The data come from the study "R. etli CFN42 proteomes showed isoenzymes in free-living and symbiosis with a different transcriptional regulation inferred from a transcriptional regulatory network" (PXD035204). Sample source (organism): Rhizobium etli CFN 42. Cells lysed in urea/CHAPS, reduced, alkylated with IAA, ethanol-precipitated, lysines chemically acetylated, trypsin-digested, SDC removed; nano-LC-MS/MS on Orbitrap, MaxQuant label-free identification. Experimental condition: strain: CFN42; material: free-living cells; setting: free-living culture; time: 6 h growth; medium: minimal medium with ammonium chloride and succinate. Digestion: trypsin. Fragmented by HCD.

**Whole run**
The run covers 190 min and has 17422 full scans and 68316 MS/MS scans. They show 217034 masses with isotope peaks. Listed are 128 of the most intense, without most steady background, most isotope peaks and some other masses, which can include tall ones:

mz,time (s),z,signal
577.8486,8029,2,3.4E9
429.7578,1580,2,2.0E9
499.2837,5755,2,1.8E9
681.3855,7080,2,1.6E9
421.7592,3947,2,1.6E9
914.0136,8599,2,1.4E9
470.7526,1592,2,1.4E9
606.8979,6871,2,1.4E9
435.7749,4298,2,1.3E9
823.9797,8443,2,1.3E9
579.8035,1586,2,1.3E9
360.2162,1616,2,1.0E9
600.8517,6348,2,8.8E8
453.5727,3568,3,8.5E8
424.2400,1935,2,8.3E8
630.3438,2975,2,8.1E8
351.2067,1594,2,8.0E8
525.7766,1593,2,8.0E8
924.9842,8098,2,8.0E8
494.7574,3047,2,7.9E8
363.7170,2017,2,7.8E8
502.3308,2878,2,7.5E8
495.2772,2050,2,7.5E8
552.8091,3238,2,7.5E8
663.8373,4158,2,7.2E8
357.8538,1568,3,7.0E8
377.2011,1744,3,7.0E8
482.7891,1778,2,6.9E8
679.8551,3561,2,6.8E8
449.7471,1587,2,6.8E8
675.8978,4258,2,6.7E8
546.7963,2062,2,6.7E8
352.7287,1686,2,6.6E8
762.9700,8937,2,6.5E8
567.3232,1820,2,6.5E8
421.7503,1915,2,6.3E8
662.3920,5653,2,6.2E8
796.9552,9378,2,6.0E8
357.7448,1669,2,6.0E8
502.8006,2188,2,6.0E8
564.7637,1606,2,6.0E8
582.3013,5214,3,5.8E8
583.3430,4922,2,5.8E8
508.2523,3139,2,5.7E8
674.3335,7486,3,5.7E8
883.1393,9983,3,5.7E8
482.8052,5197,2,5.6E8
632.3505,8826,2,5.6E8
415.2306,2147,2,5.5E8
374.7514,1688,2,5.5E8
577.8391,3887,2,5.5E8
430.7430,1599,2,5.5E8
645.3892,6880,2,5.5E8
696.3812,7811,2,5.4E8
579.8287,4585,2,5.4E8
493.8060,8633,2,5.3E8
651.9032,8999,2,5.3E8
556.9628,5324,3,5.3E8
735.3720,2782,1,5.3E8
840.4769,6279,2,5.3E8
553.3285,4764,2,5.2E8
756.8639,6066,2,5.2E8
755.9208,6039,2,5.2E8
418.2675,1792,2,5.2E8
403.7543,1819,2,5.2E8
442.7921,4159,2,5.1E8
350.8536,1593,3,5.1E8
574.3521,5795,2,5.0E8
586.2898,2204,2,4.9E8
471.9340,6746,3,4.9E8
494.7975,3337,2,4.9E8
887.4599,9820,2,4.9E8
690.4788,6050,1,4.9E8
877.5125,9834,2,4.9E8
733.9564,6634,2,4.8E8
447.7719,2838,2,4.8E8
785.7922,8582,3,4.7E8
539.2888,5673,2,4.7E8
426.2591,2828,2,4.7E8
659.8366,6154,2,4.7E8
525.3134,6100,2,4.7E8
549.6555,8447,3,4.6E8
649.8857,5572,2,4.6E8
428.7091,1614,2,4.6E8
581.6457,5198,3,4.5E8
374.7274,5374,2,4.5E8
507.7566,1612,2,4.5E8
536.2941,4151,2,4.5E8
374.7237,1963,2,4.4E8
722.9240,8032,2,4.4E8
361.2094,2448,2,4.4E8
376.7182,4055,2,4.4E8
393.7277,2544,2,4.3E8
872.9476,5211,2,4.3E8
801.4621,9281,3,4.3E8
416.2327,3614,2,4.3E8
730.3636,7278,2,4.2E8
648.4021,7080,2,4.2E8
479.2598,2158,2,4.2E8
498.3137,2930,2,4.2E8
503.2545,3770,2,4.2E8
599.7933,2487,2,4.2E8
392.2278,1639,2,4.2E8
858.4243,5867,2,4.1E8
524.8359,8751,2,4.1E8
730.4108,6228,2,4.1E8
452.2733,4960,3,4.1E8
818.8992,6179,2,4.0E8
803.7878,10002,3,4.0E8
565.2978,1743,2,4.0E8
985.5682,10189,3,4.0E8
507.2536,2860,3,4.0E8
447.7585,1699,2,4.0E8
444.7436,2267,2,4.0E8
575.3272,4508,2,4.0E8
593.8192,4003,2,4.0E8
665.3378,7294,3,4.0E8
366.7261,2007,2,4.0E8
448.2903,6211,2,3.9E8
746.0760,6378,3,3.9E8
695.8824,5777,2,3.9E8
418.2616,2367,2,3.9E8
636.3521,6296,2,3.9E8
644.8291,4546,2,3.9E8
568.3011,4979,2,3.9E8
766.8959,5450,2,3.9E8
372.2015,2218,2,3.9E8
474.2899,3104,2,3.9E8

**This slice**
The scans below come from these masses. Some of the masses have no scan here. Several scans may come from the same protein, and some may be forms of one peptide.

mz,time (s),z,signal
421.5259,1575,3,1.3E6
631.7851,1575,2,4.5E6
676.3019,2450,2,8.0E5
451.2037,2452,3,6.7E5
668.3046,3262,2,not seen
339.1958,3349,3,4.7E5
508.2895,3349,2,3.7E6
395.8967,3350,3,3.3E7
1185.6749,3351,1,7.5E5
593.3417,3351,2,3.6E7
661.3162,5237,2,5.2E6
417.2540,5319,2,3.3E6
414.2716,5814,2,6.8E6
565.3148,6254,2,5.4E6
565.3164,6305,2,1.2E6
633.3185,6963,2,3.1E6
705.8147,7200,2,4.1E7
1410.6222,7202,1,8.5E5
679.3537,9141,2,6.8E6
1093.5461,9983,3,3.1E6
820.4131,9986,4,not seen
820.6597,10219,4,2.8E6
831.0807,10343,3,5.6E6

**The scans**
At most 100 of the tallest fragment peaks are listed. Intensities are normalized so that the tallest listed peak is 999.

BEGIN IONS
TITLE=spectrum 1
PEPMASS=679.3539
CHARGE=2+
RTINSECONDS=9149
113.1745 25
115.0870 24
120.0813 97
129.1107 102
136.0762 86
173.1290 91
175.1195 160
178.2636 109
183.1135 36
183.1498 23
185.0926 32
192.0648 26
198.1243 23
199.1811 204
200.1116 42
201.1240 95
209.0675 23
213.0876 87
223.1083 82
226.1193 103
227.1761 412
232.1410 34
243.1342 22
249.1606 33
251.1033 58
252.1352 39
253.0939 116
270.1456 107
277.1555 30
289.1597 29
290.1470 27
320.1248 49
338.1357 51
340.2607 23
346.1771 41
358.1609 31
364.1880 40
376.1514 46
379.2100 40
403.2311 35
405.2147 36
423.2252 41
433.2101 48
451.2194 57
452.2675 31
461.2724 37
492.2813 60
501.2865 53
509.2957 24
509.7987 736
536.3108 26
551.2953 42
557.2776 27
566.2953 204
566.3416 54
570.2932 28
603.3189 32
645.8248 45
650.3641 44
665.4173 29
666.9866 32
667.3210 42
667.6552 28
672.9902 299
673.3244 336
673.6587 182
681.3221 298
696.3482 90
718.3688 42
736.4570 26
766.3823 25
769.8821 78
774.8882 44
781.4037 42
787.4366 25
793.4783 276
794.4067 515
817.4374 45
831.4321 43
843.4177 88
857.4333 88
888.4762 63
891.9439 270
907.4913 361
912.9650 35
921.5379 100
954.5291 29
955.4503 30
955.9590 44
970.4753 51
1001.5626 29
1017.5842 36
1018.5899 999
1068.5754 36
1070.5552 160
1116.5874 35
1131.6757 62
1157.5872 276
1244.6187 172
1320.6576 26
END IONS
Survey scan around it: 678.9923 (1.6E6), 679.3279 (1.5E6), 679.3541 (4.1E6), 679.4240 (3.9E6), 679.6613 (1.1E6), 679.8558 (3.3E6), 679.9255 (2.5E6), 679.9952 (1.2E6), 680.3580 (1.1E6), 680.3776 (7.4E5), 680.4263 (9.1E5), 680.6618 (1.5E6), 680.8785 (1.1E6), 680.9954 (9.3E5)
Interpreted peaks: 175.1195 -> y1 +R, 290.1470 -> y2 +D, 403.2311 -> y3 +I, 566.2953 -> y4 +Y, 681.3221 -> y5 +D, 794.4067 -> y6 +L, 907.4913 -> y7 +L, 1070.5552 -> y8 +Y, 1157.5872 -> y9 +S, 1244.6187 -> y10 +S, 201.1240 -> b2 +LS, 451.2194 -> b4 +SY, 570.2932 -> y9-H2O++, 183.1135 -> b2-H2O, 270.1456 -> b3-H2O, 433.2101 -> b4-H2O, 173.1290 -> a2, 423.2252 -> a4, 320.1248 -> internal SSY-H2O, 338.1357 -> internal SSY, 346.1771 -> internal SYL-H2O, 364.1880 -> internal SYL, 136.0762 -> imm Y
Candidates, best first:
- LSSYLLDYIDR [99%]
From: GDP-mannose pyrophosphatase (RHE_CH01485, Q2KA48)

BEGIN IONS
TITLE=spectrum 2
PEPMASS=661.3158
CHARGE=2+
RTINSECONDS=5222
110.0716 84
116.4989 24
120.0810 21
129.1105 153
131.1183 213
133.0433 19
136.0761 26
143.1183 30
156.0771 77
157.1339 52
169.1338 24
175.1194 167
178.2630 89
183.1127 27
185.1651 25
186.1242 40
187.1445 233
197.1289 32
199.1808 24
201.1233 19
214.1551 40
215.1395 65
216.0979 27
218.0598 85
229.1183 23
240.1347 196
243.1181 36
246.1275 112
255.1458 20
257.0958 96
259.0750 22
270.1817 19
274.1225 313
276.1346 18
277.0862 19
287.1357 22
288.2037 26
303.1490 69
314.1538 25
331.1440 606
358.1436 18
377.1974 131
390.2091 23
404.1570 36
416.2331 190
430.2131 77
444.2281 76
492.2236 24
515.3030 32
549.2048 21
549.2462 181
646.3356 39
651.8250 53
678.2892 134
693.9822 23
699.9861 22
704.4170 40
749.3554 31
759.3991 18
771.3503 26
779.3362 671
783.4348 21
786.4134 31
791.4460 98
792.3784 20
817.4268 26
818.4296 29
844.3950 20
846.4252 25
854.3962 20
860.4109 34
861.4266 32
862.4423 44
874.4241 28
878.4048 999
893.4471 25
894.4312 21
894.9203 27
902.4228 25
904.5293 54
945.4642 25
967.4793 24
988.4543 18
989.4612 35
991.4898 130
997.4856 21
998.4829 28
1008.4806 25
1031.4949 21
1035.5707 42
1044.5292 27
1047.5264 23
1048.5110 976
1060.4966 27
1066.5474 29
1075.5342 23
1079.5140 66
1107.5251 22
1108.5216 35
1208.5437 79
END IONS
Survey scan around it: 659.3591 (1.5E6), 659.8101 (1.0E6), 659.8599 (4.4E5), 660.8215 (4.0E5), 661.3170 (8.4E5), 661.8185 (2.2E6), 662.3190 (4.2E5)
Interpreted peaks: 175.1194 -> y1 +R, 377.1974 -> y3 +MA, 492.2236 -> y4 +D, 549.2462 -> y5 +G, 678.2892 -> y6 +E, 779.3362 -> y7 +T, 878.4048 -> y8 +V, 991.4898 -> y9 +I, 1048.5110 -> y10 +G, 1208.5437 -> y11 +C[+57.0215], 274.1225 -> b2 +LC[+57.0215], 331.1440 -> b3 +G, 444.2281 -> b4 +I, 246.1275 -> a2, 303.1490 -> a3, 416.2331 -> a4, 183.1127 -> internal VT-H2O, 201.1233 -> internal VT, 218.0598 -> internal C[+57.0215]G, 270.1817 -> internal GIV, 430.2131 -> internal C[+57.0215]GIV, 133.0433 -> imm C(cam)
Candidates, best first:
- LC[+57.0215]GIVTEGDMAR [99%]
From: Polysialic acid capsule expression protein (kpsF, Q2K4C1)

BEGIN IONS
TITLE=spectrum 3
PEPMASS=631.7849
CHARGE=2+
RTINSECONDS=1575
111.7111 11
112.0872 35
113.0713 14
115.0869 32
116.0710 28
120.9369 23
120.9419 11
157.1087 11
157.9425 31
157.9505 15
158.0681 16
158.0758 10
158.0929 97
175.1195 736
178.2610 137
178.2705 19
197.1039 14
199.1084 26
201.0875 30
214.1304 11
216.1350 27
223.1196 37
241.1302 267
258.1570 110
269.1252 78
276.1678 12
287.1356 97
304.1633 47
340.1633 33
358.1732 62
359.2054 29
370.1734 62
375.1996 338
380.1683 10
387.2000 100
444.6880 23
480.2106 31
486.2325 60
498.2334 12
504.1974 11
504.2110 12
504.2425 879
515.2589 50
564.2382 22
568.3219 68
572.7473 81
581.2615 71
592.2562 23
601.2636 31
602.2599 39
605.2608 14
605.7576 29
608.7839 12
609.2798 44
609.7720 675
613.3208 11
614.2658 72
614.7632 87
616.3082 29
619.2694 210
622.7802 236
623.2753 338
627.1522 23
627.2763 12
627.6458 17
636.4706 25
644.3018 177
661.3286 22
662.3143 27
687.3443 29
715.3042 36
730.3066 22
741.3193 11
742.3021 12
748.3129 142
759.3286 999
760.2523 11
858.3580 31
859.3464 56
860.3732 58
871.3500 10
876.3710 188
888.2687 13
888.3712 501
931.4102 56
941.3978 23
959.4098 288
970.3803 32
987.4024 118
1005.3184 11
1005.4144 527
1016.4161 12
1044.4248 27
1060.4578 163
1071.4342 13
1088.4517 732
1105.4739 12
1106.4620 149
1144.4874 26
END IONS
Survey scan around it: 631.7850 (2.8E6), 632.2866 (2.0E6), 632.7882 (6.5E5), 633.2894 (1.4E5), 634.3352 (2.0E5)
Interpreted peaks: 175.1195 -> y1 +R, 304.1633 -> y2 +E, 375.1996 -> y3 +A, 504.2425 -> y4 +E, 619.2694 -> y5 +D, 748.3129 -> y6 +E, 876.3710 -> y7 +Q, 1005.4144 -> y8 +E, 581.2615 -> y9++ +R, 258.1570 -> b2 +TR, 387.2000 -> b3 +E, 515.2589 -> b4 +Q, 644.3018 -> b5 +E, 759.3286 -> b6 +D, 380.1683 -> b6++, 888.3712 -> b7 +E, 444.6880 -> b7++, 959.4098 -> b8 +A, 480.2106 -> b8++, 1088.4517 -> b9 +E, 157.1087 -> y1-H2O, 158.0929 -> y1-NH3, 287.1356 -> y2-NH3, 358.1732 -> y3-NH3, 486.2325 -> y4-H2O, 601.2636 -> y5-H2O, 730.3066 -> y6-H2O, 858.3580 -> y7-H2O, 859.3464 -> y7-NH3, 987.4024 -> y8-H2O, 1144.4874 -> y9-NH3, 572.7473 -> y9-NH3++, 241.1302 -> b2-NH3, 370.1734 -> b3-NH3, 498.2334 -> b4-NH3, 627.2763 -> b5-NH3, 741.3193 -> b6-H2O, 742.3021 -> b6-NH3, 871.3500 -> b7-NH3, 941.3978 -> b8-H2O, 1071.4342 -> b9-NH3, 359.2054 -> a3, 616.3082 -> a5, 860.3732 -> a7, 931.4102 -> a8, 1060.4578 -> a9, 622.7802 -> precursor-H2O++, 623.2753 -> precursor-NH3++, 201.0875 -> internal EA, 112.0872 -> imm R-NH3
Candidates, best first:
- TREQEDEAER [99%]
From: Probable cytochrome P450 hydroxylase protein (RHE_CH01585, Q2K9U9)

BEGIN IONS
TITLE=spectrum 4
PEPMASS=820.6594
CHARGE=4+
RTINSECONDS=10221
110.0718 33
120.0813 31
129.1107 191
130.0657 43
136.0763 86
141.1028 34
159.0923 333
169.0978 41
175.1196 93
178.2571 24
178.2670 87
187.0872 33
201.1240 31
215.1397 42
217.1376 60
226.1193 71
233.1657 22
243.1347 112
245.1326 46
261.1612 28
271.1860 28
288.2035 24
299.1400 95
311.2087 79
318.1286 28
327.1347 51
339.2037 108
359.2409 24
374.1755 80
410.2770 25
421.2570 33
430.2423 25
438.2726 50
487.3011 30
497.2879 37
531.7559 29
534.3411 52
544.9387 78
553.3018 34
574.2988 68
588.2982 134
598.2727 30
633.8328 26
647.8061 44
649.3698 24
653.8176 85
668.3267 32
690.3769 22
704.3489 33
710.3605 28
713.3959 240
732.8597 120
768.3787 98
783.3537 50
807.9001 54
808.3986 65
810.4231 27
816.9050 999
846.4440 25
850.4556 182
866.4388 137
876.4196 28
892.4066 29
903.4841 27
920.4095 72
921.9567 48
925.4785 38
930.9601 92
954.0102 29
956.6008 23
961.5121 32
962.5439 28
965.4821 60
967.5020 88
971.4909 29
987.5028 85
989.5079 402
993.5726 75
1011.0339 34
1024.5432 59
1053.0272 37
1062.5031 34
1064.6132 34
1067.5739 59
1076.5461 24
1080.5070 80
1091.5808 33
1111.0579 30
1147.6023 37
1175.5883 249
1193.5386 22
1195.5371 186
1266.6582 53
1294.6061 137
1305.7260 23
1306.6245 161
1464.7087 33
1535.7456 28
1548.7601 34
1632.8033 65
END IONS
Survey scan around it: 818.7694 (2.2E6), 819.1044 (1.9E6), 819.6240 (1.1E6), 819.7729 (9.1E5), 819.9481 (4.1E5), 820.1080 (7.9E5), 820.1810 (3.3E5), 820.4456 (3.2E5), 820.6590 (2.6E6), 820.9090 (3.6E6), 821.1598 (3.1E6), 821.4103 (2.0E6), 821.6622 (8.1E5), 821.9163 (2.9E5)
Interpreted peaks: 175.1196 -> y1 +R, 288.2035 -> y2 +I, 359.2409 -> y3 +A, 487.3011 -> y4 +Q, 713.3959 -> y6 +PE, 850.4556 -> y7 +H, 965.4821 -> y8 +D, 1080.5070 -> y9 +D, 1195.5371 -> y10 +D, 598.2727 -> y10++, 1294.6061 -> y11 +V, 647.8061 -> y11++, 704.3489 -> y12++ +L, 1464.7087 -> y13 +G, 732.8597 -> y13++, 1535.7456 -> y14 +A, 768.3787 -> y14++, 1632.8033 -> y15 +P, 816.9050 -> y15++, 544.9387 -> y15+++, 866.4388 -> y16++ +V, 930.9601 -> y17++ +E, 987.5028 -> y18++ +I, 1053.0272 -> y19++ +M, 421.2570 -> b4, 534.3411 -> b5 +L, 649.3698 -> b6 +N[+0.9840], 989.5079 -> b10, 1175.5883 -> b11 +W, 588.2982 -> b11++, 1306.6245 -> b12 +M, 653.8176 -> b12++, 710.3605 -> b13++ +I, 1548.7601 -> b14 +E, 1062.5031 -> y9-H2O, 531.7559 -> y9-H2O++, 807.9001 -> y15-H2O++, 808.3986 -> y15-NH3++, 921.9567 -> y17-H2O++, 971.4909 -> b10-H2O, 961.5121 -> a10, 141.1028 -> internal PA-CO, 169.0978 -> internal PA, 215.1397 -> internal IE-CO, 217.1376 -> internal MI-CO, 226.1193 -> internal PAG, 243.1347 -> internal IE, 245.1326 -> internal MI, 318.1286 -> internal WM, 339.2037 -> internal PAGL, 374.1755 -> internal MIE, 438.2726 -> internal PAGLV, 553.3018 -> internal PAGLVD, 110.0718 -> imm H, 159.0923 -> imm W
Candidates, best first:
- LAVHLN[+0.9840]GDPAWMIEVPAGLVDDDHPEQAIR [98%]
From: GDP-mannose pyrophosphatase (RHE_CH01485, Q2KA48)

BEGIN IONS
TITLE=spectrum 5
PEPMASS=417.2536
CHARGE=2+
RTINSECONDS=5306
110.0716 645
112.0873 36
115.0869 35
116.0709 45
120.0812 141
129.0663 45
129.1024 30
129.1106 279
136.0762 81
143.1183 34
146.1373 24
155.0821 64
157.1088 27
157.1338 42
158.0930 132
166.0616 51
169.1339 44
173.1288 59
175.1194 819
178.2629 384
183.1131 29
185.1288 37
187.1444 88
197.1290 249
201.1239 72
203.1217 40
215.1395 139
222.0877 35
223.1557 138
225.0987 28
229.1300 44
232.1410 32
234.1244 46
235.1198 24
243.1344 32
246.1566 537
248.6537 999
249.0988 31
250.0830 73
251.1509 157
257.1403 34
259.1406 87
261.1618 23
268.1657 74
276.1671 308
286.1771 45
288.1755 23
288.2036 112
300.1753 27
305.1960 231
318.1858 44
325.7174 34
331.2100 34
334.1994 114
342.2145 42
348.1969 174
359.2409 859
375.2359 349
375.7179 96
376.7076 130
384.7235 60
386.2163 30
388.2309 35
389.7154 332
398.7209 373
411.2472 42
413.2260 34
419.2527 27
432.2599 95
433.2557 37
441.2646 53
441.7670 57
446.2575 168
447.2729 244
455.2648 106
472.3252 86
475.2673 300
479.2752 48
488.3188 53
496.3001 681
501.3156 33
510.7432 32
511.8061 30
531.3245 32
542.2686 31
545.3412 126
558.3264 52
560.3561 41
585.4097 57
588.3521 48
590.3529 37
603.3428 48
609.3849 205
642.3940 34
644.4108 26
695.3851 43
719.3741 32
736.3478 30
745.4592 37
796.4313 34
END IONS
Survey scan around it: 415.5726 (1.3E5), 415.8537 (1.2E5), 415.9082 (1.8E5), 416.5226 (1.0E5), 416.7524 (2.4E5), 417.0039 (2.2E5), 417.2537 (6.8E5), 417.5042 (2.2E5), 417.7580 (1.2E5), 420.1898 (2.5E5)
Interpreted peaks: 175.1194 -> y1 +R, 246.1566 -> y2 +A, 359.2409 -> y3 +I, 496.3001 -> y4 +H, 248.6537 -> y4++, 609.3849 -> y5 +L, 305.1960 -> y5++, 475.2673 -> b4, 588.3521 -> b5 +I, 157.1088 -> y1-H2O, 158.0930 -> y1-NH3, 229.1300 -> y2-NH3, 342.2145 -> y3-NH3, 479.2752 -> y4-NH3, 197.1290 -> a2, 447.2729 -> a4, 560.3561 -> a5, 157.1338 -> internal IA-CO, 185.1288 -> internal IA, 223.1557 -> internal LH-CO, 251.1509 -> internal LH, 110.0716 -> imm H, 112.0873 -> imm R-NH3
Candidates, best first:
- [-17.0265]-QILHIAR [99%]
From: Probable cytochrome P450 hydroxylase protein (RHE_CH01585, Q2K9U9)

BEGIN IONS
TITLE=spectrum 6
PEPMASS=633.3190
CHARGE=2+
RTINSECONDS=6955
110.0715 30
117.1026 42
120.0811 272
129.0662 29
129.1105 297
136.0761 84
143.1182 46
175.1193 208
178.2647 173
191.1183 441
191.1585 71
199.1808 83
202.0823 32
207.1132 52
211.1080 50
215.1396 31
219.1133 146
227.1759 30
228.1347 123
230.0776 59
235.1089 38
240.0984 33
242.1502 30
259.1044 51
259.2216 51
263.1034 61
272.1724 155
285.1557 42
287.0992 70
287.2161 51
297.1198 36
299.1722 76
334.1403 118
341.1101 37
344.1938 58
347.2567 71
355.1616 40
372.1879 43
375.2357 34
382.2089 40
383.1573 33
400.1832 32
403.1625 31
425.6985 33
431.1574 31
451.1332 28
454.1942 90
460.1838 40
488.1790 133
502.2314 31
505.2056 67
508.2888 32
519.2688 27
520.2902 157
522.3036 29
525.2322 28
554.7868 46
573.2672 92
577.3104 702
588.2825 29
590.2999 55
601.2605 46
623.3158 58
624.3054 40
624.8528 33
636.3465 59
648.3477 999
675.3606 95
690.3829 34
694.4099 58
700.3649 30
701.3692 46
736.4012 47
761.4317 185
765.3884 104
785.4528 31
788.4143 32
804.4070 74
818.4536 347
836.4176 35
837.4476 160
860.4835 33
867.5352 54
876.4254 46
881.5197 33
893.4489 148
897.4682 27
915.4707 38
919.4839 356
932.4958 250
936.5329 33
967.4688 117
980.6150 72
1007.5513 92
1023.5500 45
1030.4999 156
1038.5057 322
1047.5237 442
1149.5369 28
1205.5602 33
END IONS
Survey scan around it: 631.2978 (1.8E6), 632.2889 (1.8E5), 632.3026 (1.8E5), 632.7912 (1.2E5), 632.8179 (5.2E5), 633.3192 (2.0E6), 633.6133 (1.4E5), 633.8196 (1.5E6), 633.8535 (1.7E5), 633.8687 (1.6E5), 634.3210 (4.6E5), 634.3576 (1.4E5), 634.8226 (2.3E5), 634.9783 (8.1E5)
Interpreted peaks: 175.1193 -> y1 +R, 520.2902 -> y4 +PFT, 577.3104 -> y5 +G, 648.3477 -> y6 +A, 761.4317 -> y7 +L, 818.4536 -> y8 +G, 932.4958 -> y9 +N, 1047.5237 -> y10 +D, 219.1133 -> b2 +AF, 334.1403 -> b3 +D, 505.2056 -> b5 +NG, 915.4707 -> y9-NH3, 1030.4999 -> y10-NH3, 431.1574 -> b4-NH3, 488.1790 -> b5-NH3, 601.2605 -> b6-NH3, 191.1183 -> a2, 129.0662 -> internal AG, 202.0823 -> internal DN-CO, 230.0776 -> internal DN, 235.1089 -> internal FD-CO, 242.1502 -> internal GLA, 263.1034 -> internal FD, 285.1557 -> internal NGL, 287.0992 -> internal DNG, 299.1722 -> internal GLAG, 400.1832 -> internal DNGL, 120.0811 -> imm F
Candidates, best first:
- AFDNGLAGPFTR [99%]
From: Polysialic acid capsule expression protein (kpsF, Q2K4C1)

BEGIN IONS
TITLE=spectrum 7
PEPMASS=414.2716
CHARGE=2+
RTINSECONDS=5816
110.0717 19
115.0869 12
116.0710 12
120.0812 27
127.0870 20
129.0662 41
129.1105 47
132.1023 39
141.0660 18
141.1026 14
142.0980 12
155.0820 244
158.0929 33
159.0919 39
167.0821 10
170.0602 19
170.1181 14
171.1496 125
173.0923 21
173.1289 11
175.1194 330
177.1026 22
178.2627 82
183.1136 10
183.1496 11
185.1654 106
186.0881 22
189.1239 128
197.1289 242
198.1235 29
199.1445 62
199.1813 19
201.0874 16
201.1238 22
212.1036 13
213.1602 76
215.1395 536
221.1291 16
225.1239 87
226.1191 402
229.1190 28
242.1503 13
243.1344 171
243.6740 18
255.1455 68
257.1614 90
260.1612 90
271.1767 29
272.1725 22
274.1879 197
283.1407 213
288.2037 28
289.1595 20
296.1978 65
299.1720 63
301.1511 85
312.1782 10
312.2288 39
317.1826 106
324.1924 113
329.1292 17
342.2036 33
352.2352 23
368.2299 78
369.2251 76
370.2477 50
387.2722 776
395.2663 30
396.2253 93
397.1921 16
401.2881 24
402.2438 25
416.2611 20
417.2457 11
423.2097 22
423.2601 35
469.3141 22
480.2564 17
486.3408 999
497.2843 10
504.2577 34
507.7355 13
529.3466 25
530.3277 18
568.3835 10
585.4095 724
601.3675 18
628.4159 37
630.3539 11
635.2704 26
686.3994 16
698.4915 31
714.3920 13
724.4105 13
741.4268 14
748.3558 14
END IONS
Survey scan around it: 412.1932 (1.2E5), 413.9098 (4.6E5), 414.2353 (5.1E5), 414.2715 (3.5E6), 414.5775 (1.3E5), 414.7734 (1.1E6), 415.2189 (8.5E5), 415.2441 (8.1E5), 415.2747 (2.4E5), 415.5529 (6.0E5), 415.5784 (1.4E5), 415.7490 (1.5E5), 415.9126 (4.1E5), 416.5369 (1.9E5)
Interpreted peaks: 175.1194 -> y1 +R, 274.1879 -> y2 +V, 387.2722 -> y3 +L, 486.3408 -> y4 +V, 243.6740 -> y4++, 585.4095 -> y5 +V, 698.4915 -> y6 +L, 243.1344 -> b2 +EL, 342.2036 -> b3 +V, 158.0929 -> y1-NH3, 257.1614 -> y2-NH3, 370.2477 -> y3-NH3, 469.3141 -> y4-NH3, 568.3835 -> y5-NH3, 225.1239 -> b2-H2O, 324.1924 -> b3-H2O, 423.2601 -> b4-H2O, 215.1395 -> a2, 171.1496 -> internal VV-CO, 185.1654 -> internal LV-CO, 199.1445 -> internal VV, 213.1602 -> internal LV, 312.2288 -> internal LVV
Candidates, best first:
- ELVVLVR [99%]
From: GDP-mannose pyrophosphatase (RHE_CH01485, Q2KA48)

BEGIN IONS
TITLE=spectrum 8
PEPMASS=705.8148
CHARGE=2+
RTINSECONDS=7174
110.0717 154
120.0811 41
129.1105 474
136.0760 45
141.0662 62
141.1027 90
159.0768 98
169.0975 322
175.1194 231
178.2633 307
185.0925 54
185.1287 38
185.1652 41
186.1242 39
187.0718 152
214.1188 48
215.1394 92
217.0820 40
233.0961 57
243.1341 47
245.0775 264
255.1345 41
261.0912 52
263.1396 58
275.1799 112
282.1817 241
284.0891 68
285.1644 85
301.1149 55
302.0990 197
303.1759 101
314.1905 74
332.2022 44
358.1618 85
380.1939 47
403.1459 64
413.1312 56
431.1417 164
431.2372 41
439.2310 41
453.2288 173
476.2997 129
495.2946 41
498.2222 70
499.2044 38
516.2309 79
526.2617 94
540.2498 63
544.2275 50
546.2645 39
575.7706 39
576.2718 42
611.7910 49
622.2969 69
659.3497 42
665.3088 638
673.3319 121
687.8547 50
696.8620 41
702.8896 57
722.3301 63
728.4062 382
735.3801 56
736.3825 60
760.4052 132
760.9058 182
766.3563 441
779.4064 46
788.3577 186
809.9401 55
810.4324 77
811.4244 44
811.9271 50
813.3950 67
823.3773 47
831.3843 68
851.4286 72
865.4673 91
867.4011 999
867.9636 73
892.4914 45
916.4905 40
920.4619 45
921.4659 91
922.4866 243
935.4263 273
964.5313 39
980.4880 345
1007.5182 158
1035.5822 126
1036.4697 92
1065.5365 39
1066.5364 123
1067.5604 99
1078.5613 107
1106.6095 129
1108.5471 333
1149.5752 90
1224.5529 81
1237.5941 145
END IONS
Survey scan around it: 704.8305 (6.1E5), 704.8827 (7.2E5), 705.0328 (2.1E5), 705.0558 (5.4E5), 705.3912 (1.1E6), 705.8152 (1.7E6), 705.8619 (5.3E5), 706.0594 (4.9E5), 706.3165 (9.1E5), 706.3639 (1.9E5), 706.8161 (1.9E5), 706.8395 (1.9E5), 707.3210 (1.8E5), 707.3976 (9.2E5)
Interpreted peaks: 175.1194 -> y1 +R, 453.2288 -> y3 +FM, 665.3088 -> y5 +PD, 766.3563 -> y6 +T, 867.4011 -> y7 +T, 980.4880 -> y8 +L, 1224.5529 -> y10 +DE, 187.0718 -> b2 +GE, 302.0990 -> b3 +D, 431.1417 -> b4 +E, 544.2275 -> b5 +L, 546.2645 -> y9-H2O++, 284.0891 -> b3-H2O, 413.1312 -> b4-H2O, 159.0768 -> a2, 403.1459 -> a4, 516.2309 -> a5, 358.1618 -> internal DEL, 120.0811 -> imm F
Candidates, best first:
- GEDELTTPDFMR [99%]
From: ABC transporter involved in Fe-S cluster assembly, ATP-binding protein (sufC, Q2K805)

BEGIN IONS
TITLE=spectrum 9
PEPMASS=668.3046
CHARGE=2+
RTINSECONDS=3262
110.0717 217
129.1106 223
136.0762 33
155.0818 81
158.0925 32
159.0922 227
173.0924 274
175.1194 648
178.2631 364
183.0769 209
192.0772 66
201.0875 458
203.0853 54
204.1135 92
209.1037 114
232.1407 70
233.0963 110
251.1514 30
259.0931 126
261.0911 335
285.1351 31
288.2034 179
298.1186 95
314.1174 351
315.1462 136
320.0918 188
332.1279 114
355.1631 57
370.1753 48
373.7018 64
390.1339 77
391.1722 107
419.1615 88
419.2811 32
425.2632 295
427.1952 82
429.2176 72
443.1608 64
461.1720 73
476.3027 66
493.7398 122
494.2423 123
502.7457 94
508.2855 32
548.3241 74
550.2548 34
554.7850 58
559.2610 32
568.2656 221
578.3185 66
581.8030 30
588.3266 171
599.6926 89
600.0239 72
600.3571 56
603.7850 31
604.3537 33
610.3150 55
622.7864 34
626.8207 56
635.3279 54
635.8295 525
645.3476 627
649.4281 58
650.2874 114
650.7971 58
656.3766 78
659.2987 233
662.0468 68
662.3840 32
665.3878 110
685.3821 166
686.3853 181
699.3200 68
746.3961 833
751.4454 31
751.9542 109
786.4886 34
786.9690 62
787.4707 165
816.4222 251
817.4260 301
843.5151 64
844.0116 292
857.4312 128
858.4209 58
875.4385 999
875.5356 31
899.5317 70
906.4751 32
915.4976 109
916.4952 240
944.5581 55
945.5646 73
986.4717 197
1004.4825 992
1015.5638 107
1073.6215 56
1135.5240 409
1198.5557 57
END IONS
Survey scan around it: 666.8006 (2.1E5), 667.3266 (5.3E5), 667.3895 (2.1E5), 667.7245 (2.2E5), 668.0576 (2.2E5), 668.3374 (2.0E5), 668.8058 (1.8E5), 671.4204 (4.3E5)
Interpreted peaks: 175.1194 -> y1 +R, 288.2034 -> y2 +L, 425.2632 -> y3 +H, 588.3266 -> y4 +Y, 645.3476 -> y5 +G, 746.3961 -> y6 +T, 373.7018 -> y6++, 875.4385 -> y7 +E, 1004.4825 -> y8 +E, 502.7457 -> y8++, 1135.5240 -> y9 +M, 568.2656 -> y9++, 603.7850 -> y10++ +A, 201.0875 -> b2 +EA, 332.1279 -> b3 +M, 461.1720 -> b4 +E, 158.0925 -> y1-NH3, 857.4312 -> y7-H2O, 858.4209 -> y7-NH3, 429.2176 -> y7-H2O++, 986.4717 -> y8-H2O, 493.7398 -> y8-H2O++, 559.2610 -> y9-H2O++, 183.0769 -> b2-H2O, 314.1174 -> b3-H2O, 443.1608 -> b4-H2O, 173.0924 -> a2, 659.2987 -> precursor-H2O++, 203.0853 -> internal AM, 233.0963 -> internal ME-CO, 251.1514 -> internal HL, 259.0931 -> internal EE, 261.0911 -> internal ME, 390.1339 -> internal MEE, 110.0717 -> imm H, 136.0762 -> imm Y, 494.2423 -> y8-H2O++ isotope
Candidates, best first:
- EAMEETGYHLR [99%]
From: GDP-mannose pyrophosphatase (RHE_CH01485, Q2KA48)

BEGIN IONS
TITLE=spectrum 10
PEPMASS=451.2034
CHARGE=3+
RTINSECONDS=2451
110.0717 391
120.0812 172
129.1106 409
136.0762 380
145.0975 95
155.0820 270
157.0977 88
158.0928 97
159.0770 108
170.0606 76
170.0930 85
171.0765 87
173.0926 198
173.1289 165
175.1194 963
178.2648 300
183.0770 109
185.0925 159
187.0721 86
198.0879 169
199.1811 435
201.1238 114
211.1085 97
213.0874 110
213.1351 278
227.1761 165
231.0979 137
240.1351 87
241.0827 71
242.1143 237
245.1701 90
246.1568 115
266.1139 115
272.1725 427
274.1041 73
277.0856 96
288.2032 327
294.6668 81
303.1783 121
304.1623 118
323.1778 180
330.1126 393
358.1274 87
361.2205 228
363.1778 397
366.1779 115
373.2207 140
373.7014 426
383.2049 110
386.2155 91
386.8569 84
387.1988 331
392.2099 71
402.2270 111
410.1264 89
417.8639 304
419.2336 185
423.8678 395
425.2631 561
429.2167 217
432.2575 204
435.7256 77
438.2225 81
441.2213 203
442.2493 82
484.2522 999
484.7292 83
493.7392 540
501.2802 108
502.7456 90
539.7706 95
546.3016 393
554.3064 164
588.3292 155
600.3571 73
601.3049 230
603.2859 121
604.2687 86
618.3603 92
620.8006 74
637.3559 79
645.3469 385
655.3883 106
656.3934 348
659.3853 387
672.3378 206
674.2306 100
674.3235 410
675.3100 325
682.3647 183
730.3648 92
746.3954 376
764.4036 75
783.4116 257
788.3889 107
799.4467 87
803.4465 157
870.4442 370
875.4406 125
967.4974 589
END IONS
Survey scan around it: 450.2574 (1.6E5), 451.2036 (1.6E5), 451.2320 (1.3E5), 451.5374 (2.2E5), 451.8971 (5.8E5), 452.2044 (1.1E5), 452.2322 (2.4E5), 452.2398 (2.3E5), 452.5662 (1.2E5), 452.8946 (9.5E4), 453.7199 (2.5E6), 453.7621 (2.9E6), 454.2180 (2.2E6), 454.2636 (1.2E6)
Compared with scan 9, this peptide measures about 15.99 Da heavier. The peaks in common include that scan's y2, y3, y4, y5, y6, y6++, y7 and y8++.
Interpreted peaks: 175.1194 -> y1 +R, 288.2032 -> y2 +L, 425.2631 -> y3 +H, 213.1351 -> y3++, 588.3292 -> y4 +Y, 294.6668 -> y4++, 645.3469 -> y5 +G, 323.1778 -> y5++, 746.3954 -> y6 +T, 373.7014 -> y6++, 875.4406 -> y7 +E, 438.2225 -> y7++, 502.7456 -> y8++ +E, 158.0928 -> y1-NH3, 429.2167 -> y7-H2O++, 493.7392 -> y8-H2O++, 183.0770 -> b2-H2O, 330.1126 -> b3-H2O, 173.0926 -> a2, 110.0717 -> imm H, 136.0762 -> imm Y
Candidates, best first:
- EAM[+15.9949]EETGYHLR [99%]
From: GDP-mannose pyrophosphatase (RHE_CH01485, Q2KA48)

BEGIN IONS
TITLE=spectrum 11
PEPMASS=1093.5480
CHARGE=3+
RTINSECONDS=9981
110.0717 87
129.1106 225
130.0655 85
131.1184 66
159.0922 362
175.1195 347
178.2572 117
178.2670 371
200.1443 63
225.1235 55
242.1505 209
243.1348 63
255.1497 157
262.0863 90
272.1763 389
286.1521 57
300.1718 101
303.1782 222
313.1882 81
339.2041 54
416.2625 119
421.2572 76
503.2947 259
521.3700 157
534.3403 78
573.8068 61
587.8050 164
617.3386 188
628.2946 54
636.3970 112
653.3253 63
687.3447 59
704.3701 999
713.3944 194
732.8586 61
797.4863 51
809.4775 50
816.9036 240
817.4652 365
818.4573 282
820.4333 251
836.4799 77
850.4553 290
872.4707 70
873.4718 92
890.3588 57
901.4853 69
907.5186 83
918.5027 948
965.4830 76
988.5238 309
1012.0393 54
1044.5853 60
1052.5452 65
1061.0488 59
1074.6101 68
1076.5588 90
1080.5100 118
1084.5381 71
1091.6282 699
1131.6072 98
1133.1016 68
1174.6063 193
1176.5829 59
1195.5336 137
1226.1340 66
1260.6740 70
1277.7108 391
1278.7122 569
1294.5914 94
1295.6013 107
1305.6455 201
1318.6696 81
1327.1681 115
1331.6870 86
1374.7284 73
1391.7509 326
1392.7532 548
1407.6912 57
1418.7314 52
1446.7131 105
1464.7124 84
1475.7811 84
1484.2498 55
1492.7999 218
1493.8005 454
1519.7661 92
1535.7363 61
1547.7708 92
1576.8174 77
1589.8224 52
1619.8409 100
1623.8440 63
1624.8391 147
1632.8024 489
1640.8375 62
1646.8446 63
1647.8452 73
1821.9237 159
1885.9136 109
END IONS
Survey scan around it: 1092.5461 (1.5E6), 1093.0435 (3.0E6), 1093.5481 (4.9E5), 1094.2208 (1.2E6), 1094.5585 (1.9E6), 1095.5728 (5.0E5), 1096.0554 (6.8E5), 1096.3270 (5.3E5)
Against scan 4, the neutral mass is about 0.99 Da lighter. Recurring here: that scan's y8, y9, y10, y13, y13++, y14, y15 and y15++. Moved by the same mass, divided by the ion's charge: that scan's b10 to 988.5238, b11 to 1174.6063, b11++ to 587.8050, b12 to 1305.6455, b12++ to 653.3253.
Interpreted peaks: 175.1195 -> y1 +R, 713.3944 -> y6, 850.4553 -> y7 +H, 965.4830 -> y8 +D, 1080.5100 -> y9 +D, 1195.5336 -> y10 +D, 1407.6912 -> y12 +LV, 1464.7124 -> y13 +G, 732.8586 -> y13++, 1535.7363 -> y14 +A, 1632.8024 -> y15 +P, 816.9036 -> y15++, 421.2572 -> b4, 534.3403 -> b5 +L, 820.4333 -> b8 +NGD, 988.5238 -> b10 +PA, 1174.6063 -> b11 +W, 587.8050 -> b11++, 1305.6455 -> b12 +M, 653.3253 -> b12++, 1418.7314 -> b13 +I, 1547.7708 -> b14 +E, 1646.8446 -> b15 +V, 1446.7131 -> y13-H2O, 242.1505 -> internal AGL, 313.1882 -> internal QAI, 339.2041 -> internal PAGL, 110.0717 -> imm H, 159.0922 -> imm W, 1647.8452 -> b15 isotope
Candidates, best first:
- LAVHLNGDPAWMIEVPAGLVDDDHPEQAIR [99%]
From: GDP-mannose pyrophosphatase (RHE_CH01485, Q2KA48)

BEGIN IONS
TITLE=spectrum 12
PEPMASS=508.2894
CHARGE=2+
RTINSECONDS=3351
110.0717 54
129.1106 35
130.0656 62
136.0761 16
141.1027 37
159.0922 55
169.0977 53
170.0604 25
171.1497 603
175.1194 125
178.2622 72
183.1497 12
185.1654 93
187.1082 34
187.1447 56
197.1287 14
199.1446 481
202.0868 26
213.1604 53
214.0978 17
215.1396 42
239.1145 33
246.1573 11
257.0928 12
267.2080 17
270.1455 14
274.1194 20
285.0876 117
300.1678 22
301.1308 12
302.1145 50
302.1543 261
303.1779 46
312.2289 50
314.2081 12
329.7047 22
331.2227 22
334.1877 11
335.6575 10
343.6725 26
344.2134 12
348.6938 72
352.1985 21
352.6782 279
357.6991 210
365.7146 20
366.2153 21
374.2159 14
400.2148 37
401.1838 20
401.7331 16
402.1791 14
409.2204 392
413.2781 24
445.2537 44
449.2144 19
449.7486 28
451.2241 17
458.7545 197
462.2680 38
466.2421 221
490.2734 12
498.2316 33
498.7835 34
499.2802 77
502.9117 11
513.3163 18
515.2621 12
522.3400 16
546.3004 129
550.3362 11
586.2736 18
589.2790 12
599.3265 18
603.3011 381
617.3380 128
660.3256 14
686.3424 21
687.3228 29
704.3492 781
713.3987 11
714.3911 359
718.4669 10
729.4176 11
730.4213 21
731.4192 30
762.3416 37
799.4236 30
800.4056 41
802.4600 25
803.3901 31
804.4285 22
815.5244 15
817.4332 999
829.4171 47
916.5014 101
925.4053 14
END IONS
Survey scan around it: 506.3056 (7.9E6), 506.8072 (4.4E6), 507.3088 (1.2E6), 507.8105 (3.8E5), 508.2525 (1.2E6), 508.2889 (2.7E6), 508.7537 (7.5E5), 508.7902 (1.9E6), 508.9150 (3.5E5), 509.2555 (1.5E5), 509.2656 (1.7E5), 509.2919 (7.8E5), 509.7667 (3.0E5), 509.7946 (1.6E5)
Interpreted peaks: 175.1194 -> y1 +R, 303.1779 -> y2 +Q, 466.2421 -> y3 +Y, 603.3011 -> y4 +H, 302.1543 -> y4++, 704.3492 -> y5 +T, 352.6782 -> y5++, 817.4332 -> y6 +I, 409.2204 -> y6++, 916.5014 -> y7 +V, 458.7545 -> y7++, 199.1446 -> b2 +VV, 312.2289 -> b3 +I, 413.2781 -> b4 +T, 550.3362 -> b5 +H, 713.3987 -> b6 +Y, 449.2144 -> y3-NH3, 586.2736 -> y4-NH3, 686.3424 -> y5-H2O, 687.3228 -> y5-NH3, 343.6725 -> y5-H2O++, 799.4236 -> y6-H2O, 800.4056 -> y6-NH3, 400.2148 -> y6-H2O++, 449.7486 -> y7-H2O++, 171.1497 -> a2, 522.3400 -> a5, 499.2802 -> precursor-H2O++, 185.1654 -> internal VI-CO, 187.1447 -> internal IT-CO, 197.1287 -> internal IT-H2O, 213.1604 -> internal VI, 215.1396 -> internal IT, 239.1145 -> internal TH, 301.1308 -> internal HY, 314.2081 -> internal VIT, 334.1877 -> internal ITH-H2O, 352.1985 -> internal ITH, 402.1791 -> internal THY, 515.2621 -> internal ITHY, 110.0717 -> imm H, 136.0761 -> imm Y
Candidates, best first:
- VVITHYQR [99%]
From: ABC transporter involved in Fe-S cluster assembly, ATP-binding protein (sufC, Q2K805)

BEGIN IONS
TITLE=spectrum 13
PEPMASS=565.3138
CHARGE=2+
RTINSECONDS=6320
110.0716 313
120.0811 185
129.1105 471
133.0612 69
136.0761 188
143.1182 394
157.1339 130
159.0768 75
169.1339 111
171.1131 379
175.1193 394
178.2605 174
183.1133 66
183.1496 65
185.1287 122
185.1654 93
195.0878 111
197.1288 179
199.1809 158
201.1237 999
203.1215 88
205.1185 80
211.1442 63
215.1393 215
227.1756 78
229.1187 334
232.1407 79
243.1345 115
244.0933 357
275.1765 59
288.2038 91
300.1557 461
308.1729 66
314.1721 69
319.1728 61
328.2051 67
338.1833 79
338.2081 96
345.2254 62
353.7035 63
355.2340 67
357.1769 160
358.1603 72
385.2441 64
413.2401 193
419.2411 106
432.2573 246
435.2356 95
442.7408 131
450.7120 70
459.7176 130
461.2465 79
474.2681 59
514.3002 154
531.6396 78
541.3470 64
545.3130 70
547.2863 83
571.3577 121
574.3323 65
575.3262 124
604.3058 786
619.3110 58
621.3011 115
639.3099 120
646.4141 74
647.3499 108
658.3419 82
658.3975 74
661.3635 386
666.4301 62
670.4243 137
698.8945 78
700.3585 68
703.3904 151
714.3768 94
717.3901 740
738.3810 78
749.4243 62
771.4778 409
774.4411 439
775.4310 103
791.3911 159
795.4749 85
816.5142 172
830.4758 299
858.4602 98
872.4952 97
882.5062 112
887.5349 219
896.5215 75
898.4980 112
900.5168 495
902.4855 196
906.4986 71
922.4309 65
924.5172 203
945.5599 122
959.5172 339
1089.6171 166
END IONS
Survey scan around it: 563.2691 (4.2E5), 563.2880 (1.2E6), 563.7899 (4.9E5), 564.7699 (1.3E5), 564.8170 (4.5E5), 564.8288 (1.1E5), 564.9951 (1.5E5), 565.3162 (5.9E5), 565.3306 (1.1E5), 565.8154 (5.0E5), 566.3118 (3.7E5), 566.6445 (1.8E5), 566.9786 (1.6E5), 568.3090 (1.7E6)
Interpreted peaks: 175.1193 -> y1 +R, 232.1407 -> y2 +G, 319.1728 -> y3 +S, 432.2573 -> y4 +I, 547.2863 -> y5 +D, 604.3058 -> y6 +G, 717.3901 -> y7 +I, 830.4758 -> y8 +I, 959.5172 -> y9 +E, 171.1131 -> b2 +AV, 300.1557 -> b3 +E, 413.2401 -> b4 +I, 898.4980 -> b9, 700.3585 -> y7-NH3, 143.1182 -> a2, 385.2441 -> a4
Candidates, best first:
- AVEIIGDISGR [99%]
From: Polysialic acid capsule expression protein (kpsF, Q2K4C1)
Apparently also in the isolation window: DQLLSLTQGR, 2+, precursor 565.81. Ions: 244.0933 -> b2, 357.1769 -> b3, 461.2465 -> y4, 574.3323 -> y5, 661.3635 -> y6, 887.5349 -> y8

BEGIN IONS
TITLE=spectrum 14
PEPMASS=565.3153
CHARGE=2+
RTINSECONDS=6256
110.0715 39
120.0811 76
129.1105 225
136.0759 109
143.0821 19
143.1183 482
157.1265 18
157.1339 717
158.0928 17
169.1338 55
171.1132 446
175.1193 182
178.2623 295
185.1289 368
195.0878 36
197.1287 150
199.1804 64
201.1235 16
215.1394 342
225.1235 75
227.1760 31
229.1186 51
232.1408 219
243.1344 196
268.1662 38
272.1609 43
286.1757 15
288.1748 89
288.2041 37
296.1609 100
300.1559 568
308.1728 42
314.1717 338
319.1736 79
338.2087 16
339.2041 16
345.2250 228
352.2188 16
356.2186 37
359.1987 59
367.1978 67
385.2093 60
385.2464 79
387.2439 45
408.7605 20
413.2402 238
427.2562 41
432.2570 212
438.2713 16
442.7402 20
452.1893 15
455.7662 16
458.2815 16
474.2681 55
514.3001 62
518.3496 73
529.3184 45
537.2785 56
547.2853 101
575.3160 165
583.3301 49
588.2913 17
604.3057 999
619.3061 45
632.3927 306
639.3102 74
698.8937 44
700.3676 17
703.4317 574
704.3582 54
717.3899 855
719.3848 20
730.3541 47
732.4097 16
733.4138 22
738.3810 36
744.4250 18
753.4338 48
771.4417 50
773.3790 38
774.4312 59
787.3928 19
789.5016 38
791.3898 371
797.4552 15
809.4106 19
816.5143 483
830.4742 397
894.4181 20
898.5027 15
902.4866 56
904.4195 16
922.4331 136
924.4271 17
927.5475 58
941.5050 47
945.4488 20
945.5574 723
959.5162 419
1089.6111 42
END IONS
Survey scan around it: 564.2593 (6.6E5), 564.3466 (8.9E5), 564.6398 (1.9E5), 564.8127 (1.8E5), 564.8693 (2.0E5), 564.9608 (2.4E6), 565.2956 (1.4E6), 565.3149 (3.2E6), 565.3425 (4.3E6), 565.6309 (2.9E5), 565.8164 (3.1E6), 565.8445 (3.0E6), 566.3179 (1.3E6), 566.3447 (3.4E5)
Same precursor as scan 13. Shared peaks include that scan's y2, y3, y4, y5, y6, y7, y8 and y9.
Interpreted peaks: 175.1193 -> y1 +R, 232.1408 -> y2 +G, 319.1736 -> y3 +S, 432.2570 -> y4 +I, 547.2853 -> y5 +D, 604.3057 -> y6 +G, 717.3899 -> y7 +I, 359.1987 -> y7++, 830.4742 -> y8 +I, 959.5162 -> y9 +E, 171.1132 -> b2 +AV, 300.1559 -> b3 +E, 413.2402 -> b4 +I, 158.0928 -> y1-NH3, 700.3676 -> y7-NH3, 941.5050 -> y9-H2O, 143.1183 -> a2, 272.1609 -> a3, 385.2464 -> a4, 338.2087 -> internal EII-H2O, 356.2186 -> internal EII
Candidates, best first:
- AVEIIGDISGR [99%]
From: Polysialic acid capsule expression protein (kpsF, Q2K4C1)

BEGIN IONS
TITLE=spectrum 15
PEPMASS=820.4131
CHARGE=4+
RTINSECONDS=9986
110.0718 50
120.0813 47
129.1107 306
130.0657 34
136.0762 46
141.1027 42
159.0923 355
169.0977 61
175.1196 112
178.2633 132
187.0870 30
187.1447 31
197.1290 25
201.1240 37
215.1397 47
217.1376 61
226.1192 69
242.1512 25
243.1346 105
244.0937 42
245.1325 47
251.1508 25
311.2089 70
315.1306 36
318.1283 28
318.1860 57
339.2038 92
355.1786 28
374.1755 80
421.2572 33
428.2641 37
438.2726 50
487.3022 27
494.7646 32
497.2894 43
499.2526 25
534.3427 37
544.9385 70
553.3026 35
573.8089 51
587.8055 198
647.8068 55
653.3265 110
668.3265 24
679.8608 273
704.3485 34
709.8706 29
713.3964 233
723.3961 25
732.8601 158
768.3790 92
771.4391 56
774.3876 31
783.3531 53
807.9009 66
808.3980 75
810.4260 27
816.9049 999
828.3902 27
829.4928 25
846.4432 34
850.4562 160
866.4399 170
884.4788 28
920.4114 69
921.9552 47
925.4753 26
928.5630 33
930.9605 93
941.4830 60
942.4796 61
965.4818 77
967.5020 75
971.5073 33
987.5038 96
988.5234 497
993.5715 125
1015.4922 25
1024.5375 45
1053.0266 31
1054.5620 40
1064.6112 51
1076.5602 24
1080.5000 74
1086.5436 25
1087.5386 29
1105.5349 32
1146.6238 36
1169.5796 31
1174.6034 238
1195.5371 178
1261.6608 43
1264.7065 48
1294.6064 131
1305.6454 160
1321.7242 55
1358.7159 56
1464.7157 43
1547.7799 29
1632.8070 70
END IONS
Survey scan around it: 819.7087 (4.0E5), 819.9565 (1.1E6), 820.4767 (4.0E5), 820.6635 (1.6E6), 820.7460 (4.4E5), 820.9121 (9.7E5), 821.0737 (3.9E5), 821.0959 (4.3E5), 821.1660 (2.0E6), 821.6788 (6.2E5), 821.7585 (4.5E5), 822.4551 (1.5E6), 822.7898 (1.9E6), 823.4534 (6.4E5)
The same neutral mass as scan 11, at another charge and at about the same time. Shared peaks include scan 11's y6, y7, y8, y10, y13, y13++, y15 and y15++.
Interpreted peaks: 175.1196 -> y1 +R, 487.3022 -> y4 +QAI, 713.3964 -> y6 +PE, 850.4562 -> y7 +H, 965.4818 -> y8 +D, 1195.5371 -> y10 +DD, 1294.6064 -> y11 +V, 647.8068 -> y11++, 704.3485 -> y12++ +L, 1464.7157 -> y13 +G, 732.8601 -> y13++, 768.3790 -> y14++ +A, 1632.8070 -> y15 +P, 816.9049 -> y15++, 544.9385 -> y15+++, 866.4399 -> y16++ +V, 930.9605 -> y17++ +E, 987.5038 -> y18++ +I, 1053.0266 -> y19++ +M, 421.2572 -> b4, 534.3427 -> b5 +L, 988.5234 -> b10, 494.7646 -> b10++, 1174.6034 -> b11 +W, 587.8055 -> b11++, 1305.6454 -> b12 +M, 653.3265 -> b12++, 709.8706 -> b13++ +I, 1547.7799 -> b14 +E, 774.3876 -> b14++, 807.9009 -> y15-H2O++, 808.3980 -> y15-NH3++, 921.9552 -> y17-H2O++, 141.1027 -> internal PA-CO, 169.0977 -> internal PA, 197.1290 -> internal VP, 215.1397 -> internal IE-CO, 217.1376 -> internal MI-CO, 226.1192 -> internal PAG, 242.1512 -> internal AGL, 243.1346 -> internal IE, 245.1325 -> internal MI, 251.1508 -> internal HL, 318.1283 -> internal WM, 339.2038 -> internal PAGL, 355.1786 -> internal PAW, 374.1755 -> internal MIE, 438.2726 -> internal PAGLV, 553.3026 -> internal PAGLVD, 110.0718 -> imm H, 159.0923 -> imm W
Candidates, best first:
- LAVHLNGDPAWMIEVPAGLVDDDHPEQAIR [99%]
From: GDP-mannose pyrophosphatase (RHE_CH01485, Q2KA48)

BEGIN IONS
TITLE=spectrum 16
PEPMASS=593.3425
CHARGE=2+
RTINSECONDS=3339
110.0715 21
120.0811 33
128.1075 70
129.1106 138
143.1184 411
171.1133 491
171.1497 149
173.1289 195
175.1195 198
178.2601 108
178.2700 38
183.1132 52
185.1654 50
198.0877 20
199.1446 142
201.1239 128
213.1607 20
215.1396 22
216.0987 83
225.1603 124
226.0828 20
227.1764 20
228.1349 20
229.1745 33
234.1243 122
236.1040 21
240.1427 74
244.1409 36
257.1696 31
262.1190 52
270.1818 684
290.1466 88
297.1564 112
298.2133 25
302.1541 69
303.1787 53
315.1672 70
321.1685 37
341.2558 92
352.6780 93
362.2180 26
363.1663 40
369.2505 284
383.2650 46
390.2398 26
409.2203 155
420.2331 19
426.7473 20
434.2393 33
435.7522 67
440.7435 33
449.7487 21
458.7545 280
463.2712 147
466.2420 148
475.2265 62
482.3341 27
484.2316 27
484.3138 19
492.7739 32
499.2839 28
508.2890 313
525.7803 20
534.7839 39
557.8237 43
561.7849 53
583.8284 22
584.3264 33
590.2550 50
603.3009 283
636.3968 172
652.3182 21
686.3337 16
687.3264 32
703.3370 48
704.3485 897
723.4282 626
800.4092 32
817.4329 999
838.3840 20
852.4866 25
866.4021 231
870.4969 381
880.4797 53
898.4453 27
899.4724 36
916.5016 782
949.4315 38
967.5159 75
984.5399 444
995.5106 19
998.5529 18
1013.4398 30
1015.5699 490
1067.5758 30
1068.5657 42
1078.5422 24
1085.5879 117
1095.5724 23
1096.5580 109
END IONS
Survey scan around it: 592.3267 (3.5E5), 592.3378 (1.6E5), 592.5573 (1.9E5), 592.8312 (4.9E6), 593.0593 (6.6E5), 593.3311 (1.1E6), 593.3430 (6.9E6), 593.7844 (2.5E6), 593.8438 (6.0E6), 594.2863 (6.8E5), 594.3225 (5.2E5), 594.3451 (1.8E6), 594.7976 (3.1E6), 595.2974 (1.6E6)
Compared with scan 12, the neutral mass is about 170.11 Da heavier. The peaks in common include scan 12's y3, y4, y5, y5++, y6, y6++, y7 and y7++. Shifted by that mass: that scan's b2 to 369.2505 (b4 here), b3 to 482.3341 (b5 here).
Interpreted peaks: 175.1195 -> y1 +R, 303.1787 -> y2 +Q, 466.2420 -> y3 +Y, 603.3009 -> y4 +H, 704.3485 -> y5 +T, 352.6780 -> y5++, 817.4329 -> y6 +I, 409.2203 -> y6++, 916.5016 -> y7 +V, 458.7545 -> y7++, 1015.5699 -> y8 +V, 508.2890 -> y8++, 557.8237 -> y9++ +V, 171.1133 -> b2 +AV, 270.1818 -> b3 +V, 369.2505 -> b4 +V, 482.3341 -> b5 +I, 686.3337 -> y5-H2O, 687.3264 -> y5-NH3, 800.4092 -> y6-NH3, 899.4724 -> y7-NH3, 449.7487 -> y7-H2O++, 998.5529 -> y8-NH3, 499.2839 -> y8-H2O++, 143.1184 -> a2, 341.2558 -> a4, 171.1497 -> internal VV-CO, 185.1654 -> internal VI-CO, 199.1446 -> internal VV, 213.1607 -> internal VI, 215.1396 -> internal IT, 298.2133 -> internal VVV, 110.0715 -> imm H
Candidates, best first:
- AVVVITHYQR [99%]
From: ABC transporter involved in Fe-S cluster assembly, ATP-binding protein (sufC, Q2K805)

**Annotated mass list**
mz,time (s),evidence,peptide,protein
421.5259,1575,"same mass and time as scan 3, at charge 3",TREQEDEAER,Probable cytochrome P450 hydroxylase protein (Q2K9U9)
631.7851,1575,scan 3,TREQEDEAER,Probable cytochrome P450 hydroxylase protein (Q2K9U9)
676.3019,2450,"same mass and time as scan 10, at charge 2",EAM[+15.9949]EETGYHLR,GDP-mannose pyrophosphatase (Q2KA48)
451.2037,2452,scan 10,EAM[+15.9949]EETGYHLR,GDP-mannose pyrophosphatase (Q2KA48)
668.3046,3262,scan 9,EAMEETGYHLR,GDP-mannose pyrophosphatase (Q2KA48)
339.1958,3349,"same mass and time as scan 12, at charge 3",VVITHYQR,sufC
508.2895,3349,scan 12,VVITHYQR,sufC
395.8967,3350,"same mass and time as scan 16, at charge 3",AVVVITHYQR,sufC
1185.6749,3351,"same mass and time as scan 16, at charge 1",AVVVITHYQR,sufC
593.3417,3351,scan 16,AVVVITHYQR,sufC
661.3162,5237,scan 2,LC[+57.0215]GIVTEGDMAR,kpsF
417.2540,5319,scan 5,[-17.0265]-QILHIAR,Probable cytochrome P450 hydroxylase protein (Q2K9U9)
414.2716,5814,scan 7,ELVVLVR,GDP-mannose pyrophosphatase (Q2KA48)
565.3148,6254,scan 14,AVEIIGDISGR,kpsF
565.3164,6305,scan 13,AVEIIGDISGR,kpsF
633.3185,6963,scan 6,AFDNGLAGPFTR,kpsF
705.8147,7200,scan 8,GEDELTTPDFMR,sufC
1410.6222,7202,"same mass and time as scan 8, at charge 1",GEDELTTPDFMR,sufC
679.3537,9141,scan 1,LSSYLLDYIDR,GDP-mannose pyrophosphatase (Q2KA48)
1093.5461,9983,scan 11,LAVHLNGDPAWMIEVPAGLVDDDHPEQAIR,GDP-mannose pyrophosphatase (Q2KA48)
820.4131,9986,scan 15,LAVHLNGDPAWMIEVPAGLVDDDHPEQAIR,GDP-mannose pyrophosphatase (Q2KA48)
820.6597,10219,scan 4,LAVHLN[+0.9840]GDPAWMIEVPAGLVDDDHPEQAIR,GDP-mannose pyrophosphatase (Q2KA48)
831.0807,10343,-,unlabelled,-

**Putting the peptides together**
- Scans 1, 4, 7, 9, 10, 11 and 15: 4 peptides of GDP-mannose pyrophosphatase (RHE_CH01485, Q2KA48). These scans cover residues 23-33, 61-67, 71-100 and 102-112 of its 196 residues.
- Scans 2, 6, 13 and 14: 3 peptides of Polysialic acid capsule expression protein (kpsF, Q2K4C1). These scans cover residues 34-56 and 253-264 of its 331 residues.
- Scans 3 and 5: 2 peptides of Probable cytochrome P450 hydroxylase protein (RHE_CH01585, Q2K9U9). These scans cover residues 71-77 and 194-203 of its 414 residues.
- Scans 8, 12 and 16: 3 peptides of ABC transporter involved in Fe-S cluster assembly, ATP-binding protein (sufC, Q2K805). These scans cover residues 113-124 and 199-208 of its 251 residues.